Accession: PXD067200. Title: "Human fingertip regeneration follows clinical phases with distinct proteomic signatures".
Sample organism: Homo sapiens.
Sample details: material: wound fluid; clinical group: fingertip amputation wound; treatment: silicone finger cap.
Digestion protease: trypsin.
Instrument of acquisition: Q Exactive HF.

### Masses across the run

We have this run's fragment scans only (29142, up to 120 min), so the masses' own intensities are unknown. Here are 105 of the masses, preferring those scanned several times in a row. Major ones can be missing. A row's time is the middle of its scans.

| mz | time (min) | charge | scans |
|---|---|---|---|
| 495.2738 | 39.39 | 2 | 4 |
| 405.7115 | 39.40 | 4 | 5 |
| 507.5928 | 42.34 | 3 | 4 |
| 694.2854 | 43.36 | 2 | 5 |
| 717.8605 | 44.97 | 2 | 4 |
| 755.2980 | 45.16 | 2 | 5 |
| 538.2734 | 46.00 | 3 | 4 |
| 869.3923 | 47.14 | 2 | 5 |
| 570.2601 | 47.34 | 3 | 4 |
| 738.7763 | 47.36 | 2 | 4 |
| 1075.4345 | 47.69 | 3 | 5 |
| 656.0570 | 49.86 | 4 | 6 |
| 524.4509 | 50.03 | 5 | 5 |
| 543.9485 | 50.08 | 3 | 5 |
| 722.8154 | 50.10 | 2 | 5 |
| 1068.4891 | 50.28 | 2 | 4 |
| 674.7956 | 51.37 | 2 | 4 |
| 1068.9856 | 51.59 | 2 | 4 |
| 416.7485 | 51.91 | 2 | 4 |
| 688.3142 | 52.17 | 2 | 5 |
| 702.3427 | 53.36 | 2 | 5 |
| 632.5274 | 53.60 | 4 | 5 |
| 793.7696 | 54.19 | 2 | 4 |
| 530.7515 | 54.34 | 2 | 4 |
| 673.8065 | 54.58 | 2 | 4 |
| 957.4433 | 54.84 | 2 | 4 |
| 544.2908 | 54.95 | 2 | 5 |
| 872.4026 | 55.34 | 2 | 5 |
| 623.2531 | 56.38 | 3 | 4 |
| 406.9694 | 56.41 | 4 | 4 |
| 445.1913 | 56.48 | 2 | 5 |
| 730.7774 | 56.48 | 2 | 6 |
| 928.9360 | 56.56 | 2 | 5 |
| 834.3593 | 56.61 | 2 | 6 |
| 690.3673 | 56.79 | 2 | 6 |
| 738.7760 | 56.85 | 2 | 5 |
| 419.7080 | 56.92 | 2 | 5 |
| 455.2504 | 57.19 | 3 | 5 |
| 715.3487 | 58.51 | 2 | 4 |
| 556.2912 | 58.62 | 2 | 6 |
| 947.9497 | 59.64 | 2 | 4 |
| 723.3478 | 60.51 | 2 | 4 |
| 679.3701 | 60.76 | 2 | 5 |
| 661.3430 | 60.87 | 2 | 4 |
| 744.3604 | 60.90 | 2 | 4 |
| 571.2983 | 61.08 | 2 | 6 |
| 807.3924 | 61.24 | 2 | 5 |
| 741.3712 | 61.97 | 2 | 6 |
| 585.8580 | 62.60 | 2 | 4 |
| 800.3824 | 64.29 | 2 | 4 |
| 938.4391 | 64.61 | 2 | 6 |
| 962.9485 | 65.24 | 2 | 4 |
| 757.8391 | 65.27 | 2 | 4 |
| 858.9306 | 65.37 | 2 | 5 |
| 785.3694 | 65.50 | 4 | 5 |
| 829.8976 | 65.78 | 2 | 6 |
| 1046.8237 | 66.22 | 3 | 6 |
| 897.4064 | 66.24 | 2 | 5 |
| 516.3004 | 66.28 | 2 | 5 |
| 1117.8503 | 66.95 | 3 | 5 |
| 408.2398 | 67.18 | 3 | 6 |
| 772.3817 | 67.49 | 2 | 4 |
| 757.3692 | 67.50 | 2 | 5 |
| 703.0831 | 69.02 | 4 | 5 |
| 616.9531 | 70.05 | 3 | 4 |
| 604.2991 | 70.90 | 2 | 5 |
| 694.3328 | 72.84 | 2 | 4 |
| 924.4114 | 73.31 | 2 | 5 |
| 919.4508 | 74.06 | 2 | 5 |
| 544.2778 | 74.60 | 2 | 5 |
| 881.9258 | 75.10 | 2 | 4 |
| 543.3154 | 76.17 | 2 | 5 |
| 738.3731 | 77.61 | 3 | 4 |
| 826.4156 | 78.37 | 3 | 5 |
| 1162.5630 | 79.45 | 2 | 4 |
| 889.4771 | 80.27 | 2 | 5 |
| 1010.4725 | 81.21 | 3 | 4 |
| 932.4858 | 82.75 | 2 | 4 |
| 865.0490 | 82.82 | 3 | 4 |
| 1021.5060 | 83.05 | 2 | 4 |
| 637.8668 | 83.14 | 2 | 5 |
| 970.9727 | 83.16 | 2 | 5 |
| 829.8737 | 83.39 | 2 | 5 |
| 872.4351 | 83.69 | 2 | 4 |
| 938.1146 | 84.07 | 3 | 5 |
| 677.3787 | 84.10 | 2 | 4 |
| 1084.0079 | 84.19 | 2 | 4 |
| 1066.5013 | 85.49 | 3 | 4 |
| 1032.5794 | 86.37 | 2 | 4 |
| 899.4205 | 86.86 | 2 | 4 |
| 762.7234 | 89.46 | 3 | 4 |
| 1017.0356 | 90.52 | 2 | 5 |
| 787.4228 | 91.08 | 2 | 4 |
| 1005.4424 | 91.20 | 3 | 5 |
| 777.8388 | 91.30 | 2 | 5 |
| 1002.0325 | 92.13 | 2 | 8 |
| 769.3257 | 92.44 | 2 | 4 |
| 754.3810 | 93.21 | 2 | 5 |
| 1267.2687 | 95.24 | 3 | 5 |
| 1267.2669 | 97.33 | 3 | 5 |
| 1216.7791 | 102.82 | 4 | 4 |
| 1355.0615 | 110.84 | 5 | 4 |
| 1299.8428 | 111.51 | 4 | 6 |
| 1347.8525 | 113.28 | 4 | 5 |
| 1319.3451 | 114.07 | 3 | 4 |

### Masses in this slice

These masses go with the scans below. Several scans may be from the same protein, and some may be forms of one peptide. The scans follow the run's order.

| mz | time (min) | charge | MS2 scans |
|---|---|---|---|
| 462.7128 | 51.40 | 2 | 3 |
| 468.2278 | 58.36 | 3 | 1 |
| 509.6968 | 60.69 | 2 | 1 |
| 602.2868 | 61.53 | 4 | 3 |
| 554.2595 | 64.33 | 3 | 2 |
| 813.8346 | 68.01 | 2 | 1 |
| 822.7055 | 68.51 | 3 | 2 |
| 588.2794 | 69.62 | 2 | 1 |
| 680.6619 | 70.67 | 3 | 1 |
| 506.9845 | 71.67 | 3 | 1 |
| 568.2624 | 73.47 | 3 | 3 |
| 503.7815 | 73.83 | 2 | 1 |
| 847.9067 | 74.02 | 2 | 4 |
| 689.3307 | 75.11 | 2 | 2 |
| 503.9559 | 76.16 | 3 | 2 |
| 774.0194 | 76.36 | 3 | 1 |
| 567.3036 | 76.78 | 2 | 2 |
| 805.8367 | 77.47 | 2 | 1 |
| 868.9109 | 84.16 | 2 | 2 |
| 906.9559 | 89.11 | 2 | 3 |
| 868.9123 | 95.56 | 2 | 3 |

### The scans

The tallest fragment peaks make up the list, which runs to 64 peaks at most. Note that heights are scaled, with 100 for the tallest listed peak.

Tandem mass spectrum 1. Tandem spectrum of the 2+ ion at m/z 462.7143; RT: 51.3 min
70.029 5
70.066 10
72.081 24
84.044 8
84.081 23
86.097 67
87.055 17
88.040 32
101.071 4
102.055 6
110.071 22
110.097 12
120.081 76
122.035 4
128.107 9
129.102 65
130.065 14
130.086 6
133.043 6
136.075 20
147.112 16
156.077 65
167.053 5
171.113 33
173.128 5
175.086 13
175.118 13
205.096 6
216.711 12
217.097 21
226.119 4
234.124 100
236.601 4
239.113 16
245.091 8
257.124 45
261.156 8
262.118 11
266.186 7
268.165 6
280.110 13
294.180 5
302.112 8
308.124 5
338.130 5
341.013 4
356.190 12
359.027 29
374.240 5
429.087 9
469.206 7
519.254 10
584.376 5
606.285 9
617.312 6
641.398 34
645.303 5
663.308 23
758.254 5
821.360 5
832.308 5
Explained peaks:
234.124 → a2
120.081 → imm F
156.077 → y1
257.124 → y2
72.081 → imm V
663.308 → y6
110.071 → imm H
136.075 → imm Y
87.055 → a1
239.113 → y2-H2O
356.190 → y3
262.118 → b2
519.254 → y4
606.285 → y5
302.112 → b3-NH3
245.091 → b2-NH3
205.096 → internal-FG
308.124 → internal-GSY
645.303 → y6-H2O
Best candidate: NFGSYVTH 99%
Protein: Dynein light chain 1, cytoplasmic (DYNLL1, P63167) (or a close relative)

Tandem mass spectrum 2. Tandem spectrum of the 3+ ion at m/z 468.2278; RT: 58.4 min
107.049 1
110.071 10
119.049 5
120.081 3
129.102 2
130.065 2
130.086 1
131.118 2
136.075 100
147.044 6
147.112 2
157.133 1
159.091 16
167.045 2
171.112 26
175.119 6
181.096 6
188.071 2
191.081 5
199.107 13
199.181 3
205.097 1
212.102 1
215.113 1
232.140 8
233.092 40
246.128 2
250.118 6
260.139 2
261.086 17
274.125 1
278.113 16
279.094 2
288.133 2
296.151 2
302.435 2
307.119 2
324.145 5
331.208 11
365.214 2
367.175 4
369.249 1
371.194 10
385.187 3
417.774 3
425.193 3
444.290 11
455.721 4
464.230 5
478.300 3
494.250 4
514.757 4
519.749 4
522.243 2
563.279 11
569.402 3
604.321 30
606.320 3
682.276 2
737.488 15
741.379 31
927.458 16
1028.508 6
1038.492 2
Explained peaks:
136.075 → imm Y
741.379 → y6
604.321 → y5
171.112 → internal-PT-CO
261.086 → b2-NH3
159.091 → imm W
278.113 → b2
927.458 → y7
199.107 → internal-PT
331.208 → y3
563.279 → y9++
444.290 → y4
371.194 → y6++
110.071 → imm H
232.140 → y2
250.118 → a2
1028.508 → y8
175.119 → y1
181.096 → internal-PT-H2O
464.230 → y7++
324.145 → internal-WH
514.757 → y8++
367.175 → internal-PTW-H2O
455.721 → y7-NH3++
385.187 → internal-PTW
425.193 → internal-TWH
260.139 → internal-TW-CO
522.243 → internal-PTWH
288.133 → internal-TW
682.276 → internal-PTWHC(+57.02)
296.151 → internal-WH-CO
215.113 → y2-NH3
212.102 → internal-NP
Best candidate: YNPTWHC(+57.02)IVGR 99%
Protein: Dynein light chain 1, cytoplasmic (DYNLL1, P63167) (or a close relative)

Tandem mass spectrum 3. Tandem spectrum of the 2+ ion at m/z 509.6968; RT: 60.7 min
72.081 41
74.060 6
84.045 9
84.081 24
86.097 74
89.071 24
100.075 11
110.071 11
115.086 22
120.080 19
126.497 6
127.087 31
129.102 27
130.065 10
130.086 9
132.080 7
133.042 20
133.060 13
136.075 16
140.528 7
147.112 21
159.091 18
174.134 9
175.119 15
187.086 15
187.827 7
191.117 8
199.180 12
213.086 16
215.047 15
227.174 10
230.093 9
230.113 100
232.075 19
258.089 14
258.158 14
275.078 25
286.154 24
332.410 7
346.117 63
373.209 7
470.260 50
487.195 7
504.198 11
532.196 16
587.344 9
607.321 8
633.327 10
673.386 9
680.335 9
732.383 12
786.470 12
Explained peaks:
230.113 → y2
346.117 → b3
275.078 → b2
133.042 → a1
159.091 → imm W
213.086 → y2-NH3
532.196 → b4
133.060 → y1
504.198 → a4
487.195 → y4
Best candidate: C(+57.02)NAWPC(+57.02)PN 98%
Protein: Gap junction beta-2 protein (GJB2, P29033)

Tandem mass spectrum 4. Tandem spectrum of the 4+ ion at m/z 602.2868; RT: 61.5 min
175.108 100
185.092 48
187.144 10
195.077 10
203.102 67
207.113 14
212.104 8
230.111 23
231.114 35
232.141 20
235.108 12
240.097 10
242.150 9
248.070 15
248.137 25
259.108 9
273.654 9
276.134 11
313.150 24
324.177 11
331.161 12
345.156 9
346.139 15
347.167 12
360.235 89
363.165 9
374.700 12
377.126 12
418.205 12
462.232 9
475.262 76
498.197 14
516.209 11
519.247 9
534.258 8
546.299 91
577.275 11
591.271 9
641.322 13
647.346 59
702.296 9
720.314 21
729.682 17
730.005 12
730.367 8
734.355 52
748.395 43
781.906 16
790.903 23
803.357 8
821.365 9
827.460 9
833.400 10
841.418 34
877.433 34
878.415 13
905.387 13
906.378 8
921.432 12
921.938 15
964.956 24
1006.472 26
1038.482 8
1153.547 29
Explained peaks:
175.108 → a2
546.299 → y5
360.235 → y3
475.262 → y4
203.102 → b2
647.346 → y6
734.355 → y13++
185.092 → b2-H2O
748.395 → y7
877.433 → y8
841.418 → y15++
1153.547 → y10
1006.472 → y9
248.137 → internal-QF-CO
313.150 → b3-H2O
964.956 → y17++
790.903 → y14++
230.111 → internal-TQ
248.070 → internal-SC(+57.02)
921.938 → y16++ 13C
207.113 → internal-FS-CO
641.322 → y11++
374.700 → y7++
235.108 → internal-FS
921.432 → y16++
331.161 → b3
324.177 → y6++
276.134 → internal-QF
577.275 → y10++
273.654 → y5++
821.365 → b14-NH3++
345.156 → internal-QFS-H2O
462.232 → internal-GEKF
363.165 → internal-QFS
534.258 → internal-EKFE
212.104 → internal-TQ-H2O
1038.482 → y18++
Best candidate: TTQFSC(+57.02)TLGEKFEETTADGRK 99%
Protein: Fatty acid-binding protein 5 (FABP5, Q01469)

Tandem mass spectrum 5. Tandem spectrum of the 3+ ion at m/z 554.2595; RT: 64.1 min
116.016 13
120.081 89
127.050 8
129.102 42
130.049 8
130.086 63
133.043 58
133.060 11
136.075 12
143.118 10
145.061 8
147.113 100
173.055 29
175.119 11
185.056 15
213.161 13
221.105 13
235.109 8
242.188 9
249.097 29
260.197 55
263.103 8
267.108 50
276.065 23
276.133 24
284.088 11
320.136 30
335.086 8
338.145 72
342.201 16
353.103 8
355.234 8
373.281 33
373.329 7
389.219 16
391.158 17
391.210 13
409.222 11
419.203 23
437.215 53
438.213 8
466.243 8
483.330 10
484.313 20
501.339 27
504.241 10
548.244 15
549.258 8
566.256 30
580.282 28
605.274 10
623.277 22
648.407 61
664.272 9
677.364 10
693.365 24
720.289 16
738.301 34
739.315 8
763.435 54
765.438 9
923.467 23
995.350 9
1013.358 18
Explained peaks:
147.113 → y1
120.081 → imm F
338.145 → b3
130.086 → y1-NH3
648.407 → y5
133.043 → imm C(cam)
260.197 → y2
763.435 → y6
437.215 → b4
267.108 → b2
129.102 → y1-H2O
738.301 → b7
373.281 → y3
320.136 → b3-H2O
566.256 → b5
173.055 → internal-GD
249.097 → b2-H2O
501.339 → y4
276.133 → internal-FQ
419.203 → b4-H2O
923.467 → y7
276.065 → internal-DC(+57.02)
623.277 → b6
484.313 → y4-NH3
1013.358 → b9
391.158 → internal-DFQ
720.289 → b7-H2O
389.219 → internal-FQL
548.244 → b5-H2O
409.222 → a4
483.330 → y4-H2O
504.241 → internal-DFQL
605.274 → b6-H2O
995.350 → b9-H2O
242.188 → y2-H2O
145.061 → internal-GD-CO
355.234 → internal-QLL
263.103 → internal-DF
235.109 → internal-DF-CO
Best candidate: EHAVEGDC(+57.02)DFQLLK 99%
Protein: Alpha-2-HS-glycoprotein (AHSG, P02765)

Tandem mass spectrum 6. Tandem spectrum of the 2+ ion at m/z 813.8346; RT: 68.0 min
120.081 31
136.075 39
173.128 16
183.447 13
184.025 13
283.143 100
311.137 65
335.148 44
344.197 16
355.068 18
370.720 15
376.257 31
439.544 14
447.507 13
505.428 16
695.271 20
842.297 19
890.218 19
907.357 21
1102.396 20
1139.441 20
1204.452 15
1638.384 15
Explained peaks:
283.143 → a2
311.137 → b2
335.148 → y2
136.075 → imm Y
120.081 → imm F
907.357 → y8-CH4SO
1139.441 → y10-CH4SO
1102.396 → y9
695.271 → y6
842.297 → y7
Best candidate: YFLTMEM(+15.99)GSTDC(+57.02)R 80%; or YFLTM(+15.99)EMGSTDC(+57.02)R 10%
Protein: Cystatin-M (CST6, Q15828)

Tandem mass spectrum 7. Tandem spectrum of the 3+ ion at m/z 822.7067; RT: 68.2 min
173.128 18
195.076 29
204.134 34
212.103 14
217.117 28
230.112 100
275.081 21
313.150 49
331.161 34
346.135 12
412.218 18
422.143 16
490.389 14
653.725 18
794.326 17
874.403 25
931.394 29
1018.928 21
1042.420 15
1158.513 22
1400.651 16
Explained peaks:
230.112 → b2
313.150 → b3-H2O
204.134 → y2
331.161 → b3
931.394 → y7
1158.513 → y9
275.081 → internal-C(+57.02)N
1018.928 → y17++
412.218 → b4-H2O
794.326 → y6
1042.420 → y8-NH3
212.103 → b2-H2O
Best candidate: TQTVC(+57.02)NFTDGALVQHQEW(+31.99)DGK 35%
Protein: Fatty acid-binding protein 5 (FABP5, Q01469) (or a close relative), if the peptide is right

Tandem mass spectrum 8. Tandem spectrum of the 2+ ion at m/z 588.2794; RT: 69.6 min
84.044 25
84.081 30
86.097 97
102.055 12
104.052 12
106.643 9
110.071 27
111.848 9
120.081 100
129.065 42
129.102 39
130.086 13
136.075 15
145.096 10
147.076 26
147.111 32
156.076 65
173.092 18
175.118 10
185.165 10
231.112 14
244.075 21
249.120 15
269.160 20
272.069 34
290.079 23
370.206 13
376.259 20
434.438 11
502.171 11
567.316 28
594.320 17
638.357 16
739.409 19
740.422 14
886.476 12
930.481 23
Explained peaks:
120.081 → imm F
86.097 → imm L/I
156.076 → y1
272.069 → b2-H2O
567.316 → y5
110.071 → imm H
84.044 → imm E-H2O
290.079 → b2
269.160 → y2
739.409 → y7
173.092 → internal-TA
638.357 → y6
249.120 → internal-FT
231.112 → internal-FT-H2O
370.206 → y7++
102.055 → a1
886.476 → y8
145.096 → internal-TA-CO
Best candidate: EC(+57.02)FTAANLIH 99%
Protein: Desmocollin-2 (DSC2, Q02487)

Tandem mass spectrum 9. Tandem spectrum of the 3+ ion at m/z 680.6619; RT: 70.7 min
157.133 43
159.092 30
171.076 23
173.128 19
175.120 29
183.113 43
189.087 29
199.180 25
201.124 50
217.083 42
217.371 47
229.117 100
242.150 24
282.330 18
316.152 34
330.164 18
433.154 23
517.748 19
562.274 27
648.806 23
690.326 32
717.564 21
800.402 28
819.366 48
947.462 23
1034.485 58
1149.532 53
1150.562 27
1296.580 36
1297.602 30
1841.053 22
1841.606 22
Explained peaks:
229.117 → b2
1034.485 → y9
201.124 → a2
819.366 → y7
690.326 → y6
159.092 → imm W
175.120 → y1
189.087 → internal-TS
562.274 → y5
171.076 → internal-TS-H2O
433.154 → internal-DTSE
947.462 → y8
517.748 → y9++
330.164 → b3
Best candidate: LDTSEVVFNSKEQGSWGR at M+1 90%

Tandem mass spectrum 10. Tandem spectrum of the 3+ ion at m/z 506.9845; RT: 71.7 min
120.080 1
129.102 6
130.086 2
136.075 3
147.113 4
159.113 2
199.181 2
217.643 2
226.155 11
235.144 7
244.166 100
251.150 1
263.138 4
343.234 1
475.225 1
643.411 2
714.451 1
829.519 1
Explained peaks:
244.166 → y2
226.155 → y2-H2O
129.102 → b2++
147.113 → y1
130.086 → y1-NH3
120.080 → imm F
251.150 → y4++
Best candidate: KKLHIFHIEKPK at M+1 75%
Protein: Serpin B10 (SERPINB10, P48595), if the peptide is right

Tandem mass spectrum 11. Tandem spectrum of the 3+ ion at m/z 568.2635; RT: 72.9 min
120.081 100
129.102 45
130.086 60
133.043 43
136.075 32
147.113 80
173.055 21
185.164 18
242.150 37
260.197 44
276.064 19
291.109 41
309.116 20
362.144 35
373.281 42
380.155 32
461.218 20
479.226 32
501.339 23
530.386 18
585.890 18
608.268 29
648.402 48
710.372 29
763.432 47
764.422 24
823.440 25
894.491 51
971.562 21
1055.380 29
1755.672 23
Compared with scan 5, this peptide measures about 42.01 Da heavier. The peaks in common include scan 5's y1, y2, y3, y4, y5 and y6. Shifted by that mass: that scan's b2 to 309.116, b3 to 380.155, b4 to 479.226, b5 to 608.268, b9 to 1055.380.
Explained peaks:
120.081 → imm F
147.113 → y1
130.086 → y1-NH3
648.402 → y5
763.432 → y6
129.102 → y1-H2O
260.197 → y2
133.043 → imm C(cam)
373.281 → y3
291.109 → b2-H2O
242.150 → internal-QL
362.144 → b3-H2O
479.226 → b4
380.155 → b3
1055.380 → b9
608.268 → b5
501.339 → y4
173.055 → internal-GD
461.218 → b4-H2O
309.116 → b2
276.064 → internal-DC(+57.02)
Best candidate: (+42.01)-EHAVEGDC(+57.02)DFQLLK 85%
Protein: Alpha-2-HS-glycoprotein (AHSG, P02765)

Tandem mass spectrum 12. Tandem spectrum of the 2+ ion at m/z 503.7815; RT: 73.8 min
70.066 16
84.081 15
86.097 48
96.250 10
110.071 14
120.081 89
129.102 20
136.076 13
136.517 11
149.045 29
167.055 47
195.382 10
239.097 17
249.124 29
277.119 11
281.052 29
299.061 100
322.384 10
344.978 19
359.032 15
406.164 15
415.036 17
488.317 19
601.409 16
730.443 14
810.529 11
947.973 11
Explained peaks:
120.081 → imm F
86.097 → imm L/I
249.124 → a2
129.102 → y1-H2O
488.317 → y4
601.409 → y5
84.081 → imm K-NH3
406.164 → b3
730.443 → y6
277.119 → b2
Best candidate: FEELKNVK 90%
Protein: Lysine-specific demethylase 4A (KDM4A, O75164)

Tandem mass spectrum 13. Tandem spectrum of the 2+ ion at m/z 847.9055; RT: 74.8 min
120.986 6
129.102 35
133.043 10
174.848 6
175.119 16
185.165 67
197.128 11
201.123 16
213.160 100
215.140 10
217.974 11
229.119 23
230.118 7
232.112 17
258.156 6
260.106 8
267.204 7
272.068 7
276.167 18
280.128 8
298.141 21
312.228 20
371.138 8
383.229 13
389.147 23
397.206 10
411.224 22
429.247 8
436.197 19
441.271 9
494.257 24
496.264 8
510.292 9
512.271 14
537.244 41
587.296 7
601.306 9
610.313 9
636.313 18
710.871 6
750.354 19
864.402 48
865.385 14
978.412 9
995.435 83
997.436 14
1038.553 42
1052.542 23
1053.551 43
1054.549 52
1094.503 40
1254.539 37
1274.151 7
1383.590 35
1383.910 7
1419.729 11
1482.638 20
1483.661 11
Explained peaks:
213.160 → b2
995.435 → y8
185.165 → a2
864.402 → y7
537.244 → y4
1094.503 → y9
1254.539 → y10
1383.590 → y11
229.119 → internal-VE
389.147 → internal-VEC(+57.02)
312.228 → b3
1482.638 → y12
436.197 → y3
750.354 → y6
636.313 → y5
276.167 → y2
232.112 → internal-C(+57.02)V-CO
175.119 → y1
201.123 → internal-VT
133.043 → imm C(cam)
441.271 → b4
601.306 → b5
978.412 → y8-NH3
260.106 → internal-C(+57.02)V
371.138 → internal-VEC(+57.02)-H2O
258.156 → y2-H2O
Best candidate: LVVEC(+57.02)VMNNVTC(+57.02)TR 99%
Protein: Fatty acid-binding protein 5 (FABP5, Q01469)

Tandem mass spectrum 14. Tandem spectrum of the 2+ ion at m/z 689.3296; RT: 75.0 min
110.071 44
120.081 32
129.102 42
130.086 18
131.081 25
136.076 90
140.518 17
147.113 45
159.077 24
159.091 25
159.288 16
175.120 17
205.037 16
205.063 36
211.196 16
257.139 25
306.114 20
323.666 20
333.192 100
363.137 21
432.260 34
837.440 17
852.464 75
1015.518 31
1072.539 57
Explained peaks:
333.192 → y2
136.076 → imm Y
852.464 → y7
1072.539 → y9
147.113 → y1
129.102 → y1-H2O
205.063 → internal-M(+15.99)G
432.260 → y3
1015.518 → y8
131.081 → a2
159.091 → imm W
159.077 → b2
363.137 → b4
306.114 → b3
130.086 → y1-NH3
Best candidate: SAM(+15.99)GYGSYLVWK 99%
Protein: Translocator protein (TSPO, P30536)

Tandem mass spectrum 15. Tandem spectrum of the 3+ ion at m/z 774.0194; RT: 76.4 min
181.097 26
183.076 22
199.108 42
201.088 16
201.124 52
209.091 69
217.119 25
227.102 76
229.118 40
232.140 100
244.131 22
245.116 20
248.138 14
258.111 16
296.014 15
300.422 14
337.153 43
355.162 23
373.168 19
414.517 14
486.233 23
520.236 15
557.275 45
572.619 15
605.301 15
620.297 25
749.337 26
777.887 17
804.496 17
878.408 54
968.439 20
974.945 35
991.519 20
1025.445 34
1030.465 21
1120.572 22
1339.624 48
Explained peaks:
232.140 → y2
227.102 → b2-H2O
1339.624 → y12
1025.445 → y9
749.337 → y7
620.297 → y6
217.119 → a2
355.162 → b3-H2O
245.116 → b2
373.168 → b3
201.088 → y4-NH3++
520.236 → b4
Best candidate: (+42.01)-TTQFSC(+57.02)TLGEKFEETTADGR 40%
Protein: Fatty acid-binding protein 5 (FABP5, Q01469), if the peptide is right

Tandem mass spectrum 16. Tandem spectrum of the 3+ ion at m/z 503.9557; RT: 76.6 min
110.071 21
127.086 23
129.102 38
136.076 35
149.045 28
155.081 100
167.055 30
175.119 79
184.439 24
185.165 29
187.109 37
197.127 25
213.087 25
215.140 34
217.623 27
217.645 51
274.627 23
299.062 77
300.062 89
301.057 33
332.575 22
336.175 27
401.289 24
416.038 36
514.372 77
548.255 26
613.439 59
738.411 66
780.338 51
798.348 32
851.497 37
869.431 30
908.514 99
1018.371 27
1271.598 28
Explained peaks:
175.119 → y1
514.372 → y4
613.439 → y5
780.338 → b6-H2O
136.076 → imm Y
798.348 → b6
336.175 → b2
548.255 → b4
401.289 → y3
274.627 → b4++
110.071 → imm H
Best candidate: (+42.01)-RHPDYSVVLLLR 75%
Protein: Albumin (ALB, P02768), if the peptide is right

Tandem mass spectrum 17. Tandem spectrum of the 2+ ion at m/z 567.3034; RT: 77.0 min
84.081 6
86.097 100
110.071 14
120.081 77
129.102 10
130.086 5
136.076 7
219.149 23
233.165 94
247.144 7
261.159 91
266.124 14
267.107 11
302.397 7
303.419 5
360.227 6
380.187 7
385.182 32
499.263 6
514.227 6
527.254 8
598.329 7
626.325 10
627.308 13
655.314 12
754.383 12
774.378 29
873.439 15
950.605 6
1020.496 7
Explained peaks:
86.097 → imm L/I
233.165 → a2
261.159 → b2
120.081 → imm F
385.182 → y3
774.378 → y6
219.149 → internal-FV-CO
873.439 → y7
266.124 → internal-HQ
110.071 → imm H
627.308 → y5
267.107 → internal-EH
247.144 → internal-FV
514.227 → y4
360.227 → b3
499.263 → b8-NH3++
Best candidate: IFVFLEHQT 99%
Protein: Desmocollin-2 (DSC2, Q02487)

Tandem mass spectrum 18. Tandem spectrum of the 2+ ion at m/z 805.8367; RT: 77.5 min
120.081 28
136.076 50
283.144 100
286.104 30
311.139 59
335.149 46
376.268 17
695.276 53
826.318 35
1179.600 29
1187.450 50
Explained peaks:
283.144 → a2
311.139 → b2
695.276 → y6
136.076 → imm Y
1187.450 → y10
335.149 → y2
826.318 → y7
120.081 → imm F
Best candidate: YFLTMEMGSTDC(+57.02)R 90%
Protein: Cystatin-M (CST6, Q15828)

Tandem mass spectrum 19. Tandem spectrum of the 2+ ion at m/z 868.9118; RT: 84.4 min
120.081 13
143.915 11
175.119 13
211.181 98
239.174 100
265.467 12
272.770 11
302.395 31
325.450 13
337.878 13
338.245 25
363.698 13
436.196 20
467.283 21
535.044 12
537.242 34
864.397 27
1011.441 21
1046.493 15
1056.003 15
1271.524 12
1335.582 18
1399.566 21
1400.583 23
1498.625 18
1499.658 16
Against scan 13, the neutral mass is about 42.01 Da heavier. Recurring here: scan 13's y1, y3, y4 and y7.
Explained peaks:
239.174 → b2
211.181 → a2
537.242 → y4
864.397 → y7
338.245 → b3
467.283 → b4
1011.441 → y8
1399.566 → y11
436.196 → y3
1498.625 → y12
175.119 → y1
Best candidate: (+26.02)-LVVEC(+57.02)VM(+15.99)NNVTC(+57.02)TR 85%
Protein: Fatty acid-binding protein 5 (FABP5, Q01469)

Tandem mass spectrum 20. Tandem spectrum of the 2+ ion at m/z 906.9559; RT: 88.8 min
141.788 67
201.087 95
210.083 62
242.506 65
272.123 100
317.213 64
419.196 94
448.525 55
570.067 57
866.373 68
Explained peaks:
272.123 → b3
201.087 → b2
419.196 → b4
317.213 → y3
Best candidate: AEAFFPNM(+15.99)VNM(+15.99)LVLGK 90%
Protein: Protein-arginine deiminase type-4 (PADI4, Q9UM07)

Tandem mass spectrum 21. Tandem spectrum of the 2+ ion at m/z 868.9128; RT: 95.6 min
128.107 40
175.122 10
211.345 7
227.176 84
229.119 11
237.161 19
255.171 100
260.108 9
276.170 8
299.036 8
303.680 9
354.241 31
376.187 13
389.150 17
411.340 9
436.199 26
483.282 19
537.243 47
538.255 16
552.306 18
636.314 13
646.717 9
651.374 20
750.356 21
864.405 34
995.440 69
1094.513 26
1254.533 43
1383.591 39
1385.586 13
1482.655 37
Against scan 13, this peptide measures about 42.01 Da heavier. Recurring here: that scan's y5, y6, y7, y8, y9, y10, y11 and y12. Moved by the same mass: scan 13's b2 to 255.171, b3 to 354.241, b4 to 483.282.
Explained peaks:
255.171 → b2
227.176 → a2
995.440 → y8
537.243 → y4
1254.533 → y10
128.107 → a1
1383.591 → y11
1482.655 → y12
864.405 → y7
354.241 → b3
436.199 → y3
1094.513 → y9
750.356 → y6
483.282 → b4
237.161 → b2-H2O
389.150 → internal-VEC(+57.02)
636.314 → y5
229.119 → internal-VE
175.122 → y1
260.108 → internal-C(+57.02)V
276.170 → y2
Best candidate: (+42.01)-LVVEC(+57.02)VMNNVTC(+57.02)TR 85%
Protein: Fatty acid-binding protein 5 (FABP5, Q01469)

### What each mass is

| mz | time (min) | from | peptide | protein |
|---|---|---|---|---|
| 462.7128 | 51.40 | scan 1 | NFGSYVTH | DYNLL1 (or a close relative) |
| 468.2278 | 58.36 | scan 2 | YNPTWHC(+57.02)IVGR | DYNLL1 (or a close relative) |
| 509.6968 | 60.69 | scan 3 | C(+57.02)NAWPC(+57.02)PN | GJB2 |
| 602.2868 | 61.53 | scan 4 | TTQFSC(+57.02)TLGEKFEETTADGRK | FABP5 |
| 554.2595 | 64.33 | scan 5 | EHAVEGDC(+57.02)DFQLLK | AHSG |
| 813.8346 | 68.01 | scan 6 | YFLTMEM(+15.99)GSTDC(+57.02)R (site uncertain) | CST6 |
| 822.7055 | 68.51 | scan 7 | TQTVC(+57.02)NFTDGALVQHQEW(+31.99)DGK (only a guess) | FABP5 (or a close relative), if the peptide is right |
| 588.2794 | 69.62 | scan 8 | EC(+57.02)FTAANLIH | DSC2 |
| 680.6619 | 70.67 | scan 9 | LDTSEVVFNSKEQGSWGR at M+1 | - |
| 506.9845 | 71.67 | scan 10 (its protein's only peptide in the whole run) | KKLHIFHIEKPK at M+1 (uncertain) | SERPINB10, if the peptide is right (rests on one peptide) |
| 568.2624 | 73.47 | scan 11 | (+42.01)-EHAVEGDC(+57.02)DFQLLK | AHSG |
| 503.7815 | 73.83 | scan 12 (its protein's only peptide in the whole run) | FEELKNVK | KDM4A (rests on one peptide) |
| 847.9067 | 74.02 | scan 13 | LVVEC(+57.02)VMNNVTC(+57.02)TR | FABP5 |
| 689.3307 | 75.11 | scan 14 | SAM(+15.99)GYGSYLVWK | TSPO |
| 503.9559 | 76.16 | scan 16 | (+42.01)-RHPDYSVVLLLR (uncertain) | ALB, if the peptide is right |
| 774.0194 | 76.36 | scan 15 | (+42.01)-TTQFSC(+57.02)TLGEKFEETTADGR (only a guess) | FABP5, if the peptide is right |
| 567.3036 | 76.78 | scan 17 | IFVFLEHQT | DSC2 |
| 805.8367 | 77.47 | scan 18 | YFLTMEMGSTDC(+57.02)R | CST6 |
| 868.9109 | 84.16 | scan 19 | (+26.02)-LVVEC(+57.02)VM(+15.99)NNVTC(+57.02)TR | FABP5 |
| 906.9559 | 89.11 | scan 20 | AEAFFPNM(+15.99)VNM(+15.99)LVLGK | PADI4 |
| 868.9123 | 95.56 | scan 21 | (+42.01)-LVVEC(+57.02)VMNNVTC(+57.02)TR | FABP5 |

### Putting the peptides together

- Scans 1 and 2: 2 peptides of Dynein light chain 1, cytoplasmic (DYNLL1, P63167). These scans cover residues 50-68 of its 89 residues. Each could also come from a close relative.
- Scans 4, 13, 19 and 21: 2 peptides of Fatty acid-binding protein 5 (FABP5, Q01469). These scans cover residues 62-82 and 116-129 of its 135 residues. Scans 7 and 15 may belong here too.
- Scans 8 and 17: 2 peptides of Desmocollin-2 (DSC2, Q02487). These scans cover residues 56-65 and 109-117 of its 901 residues.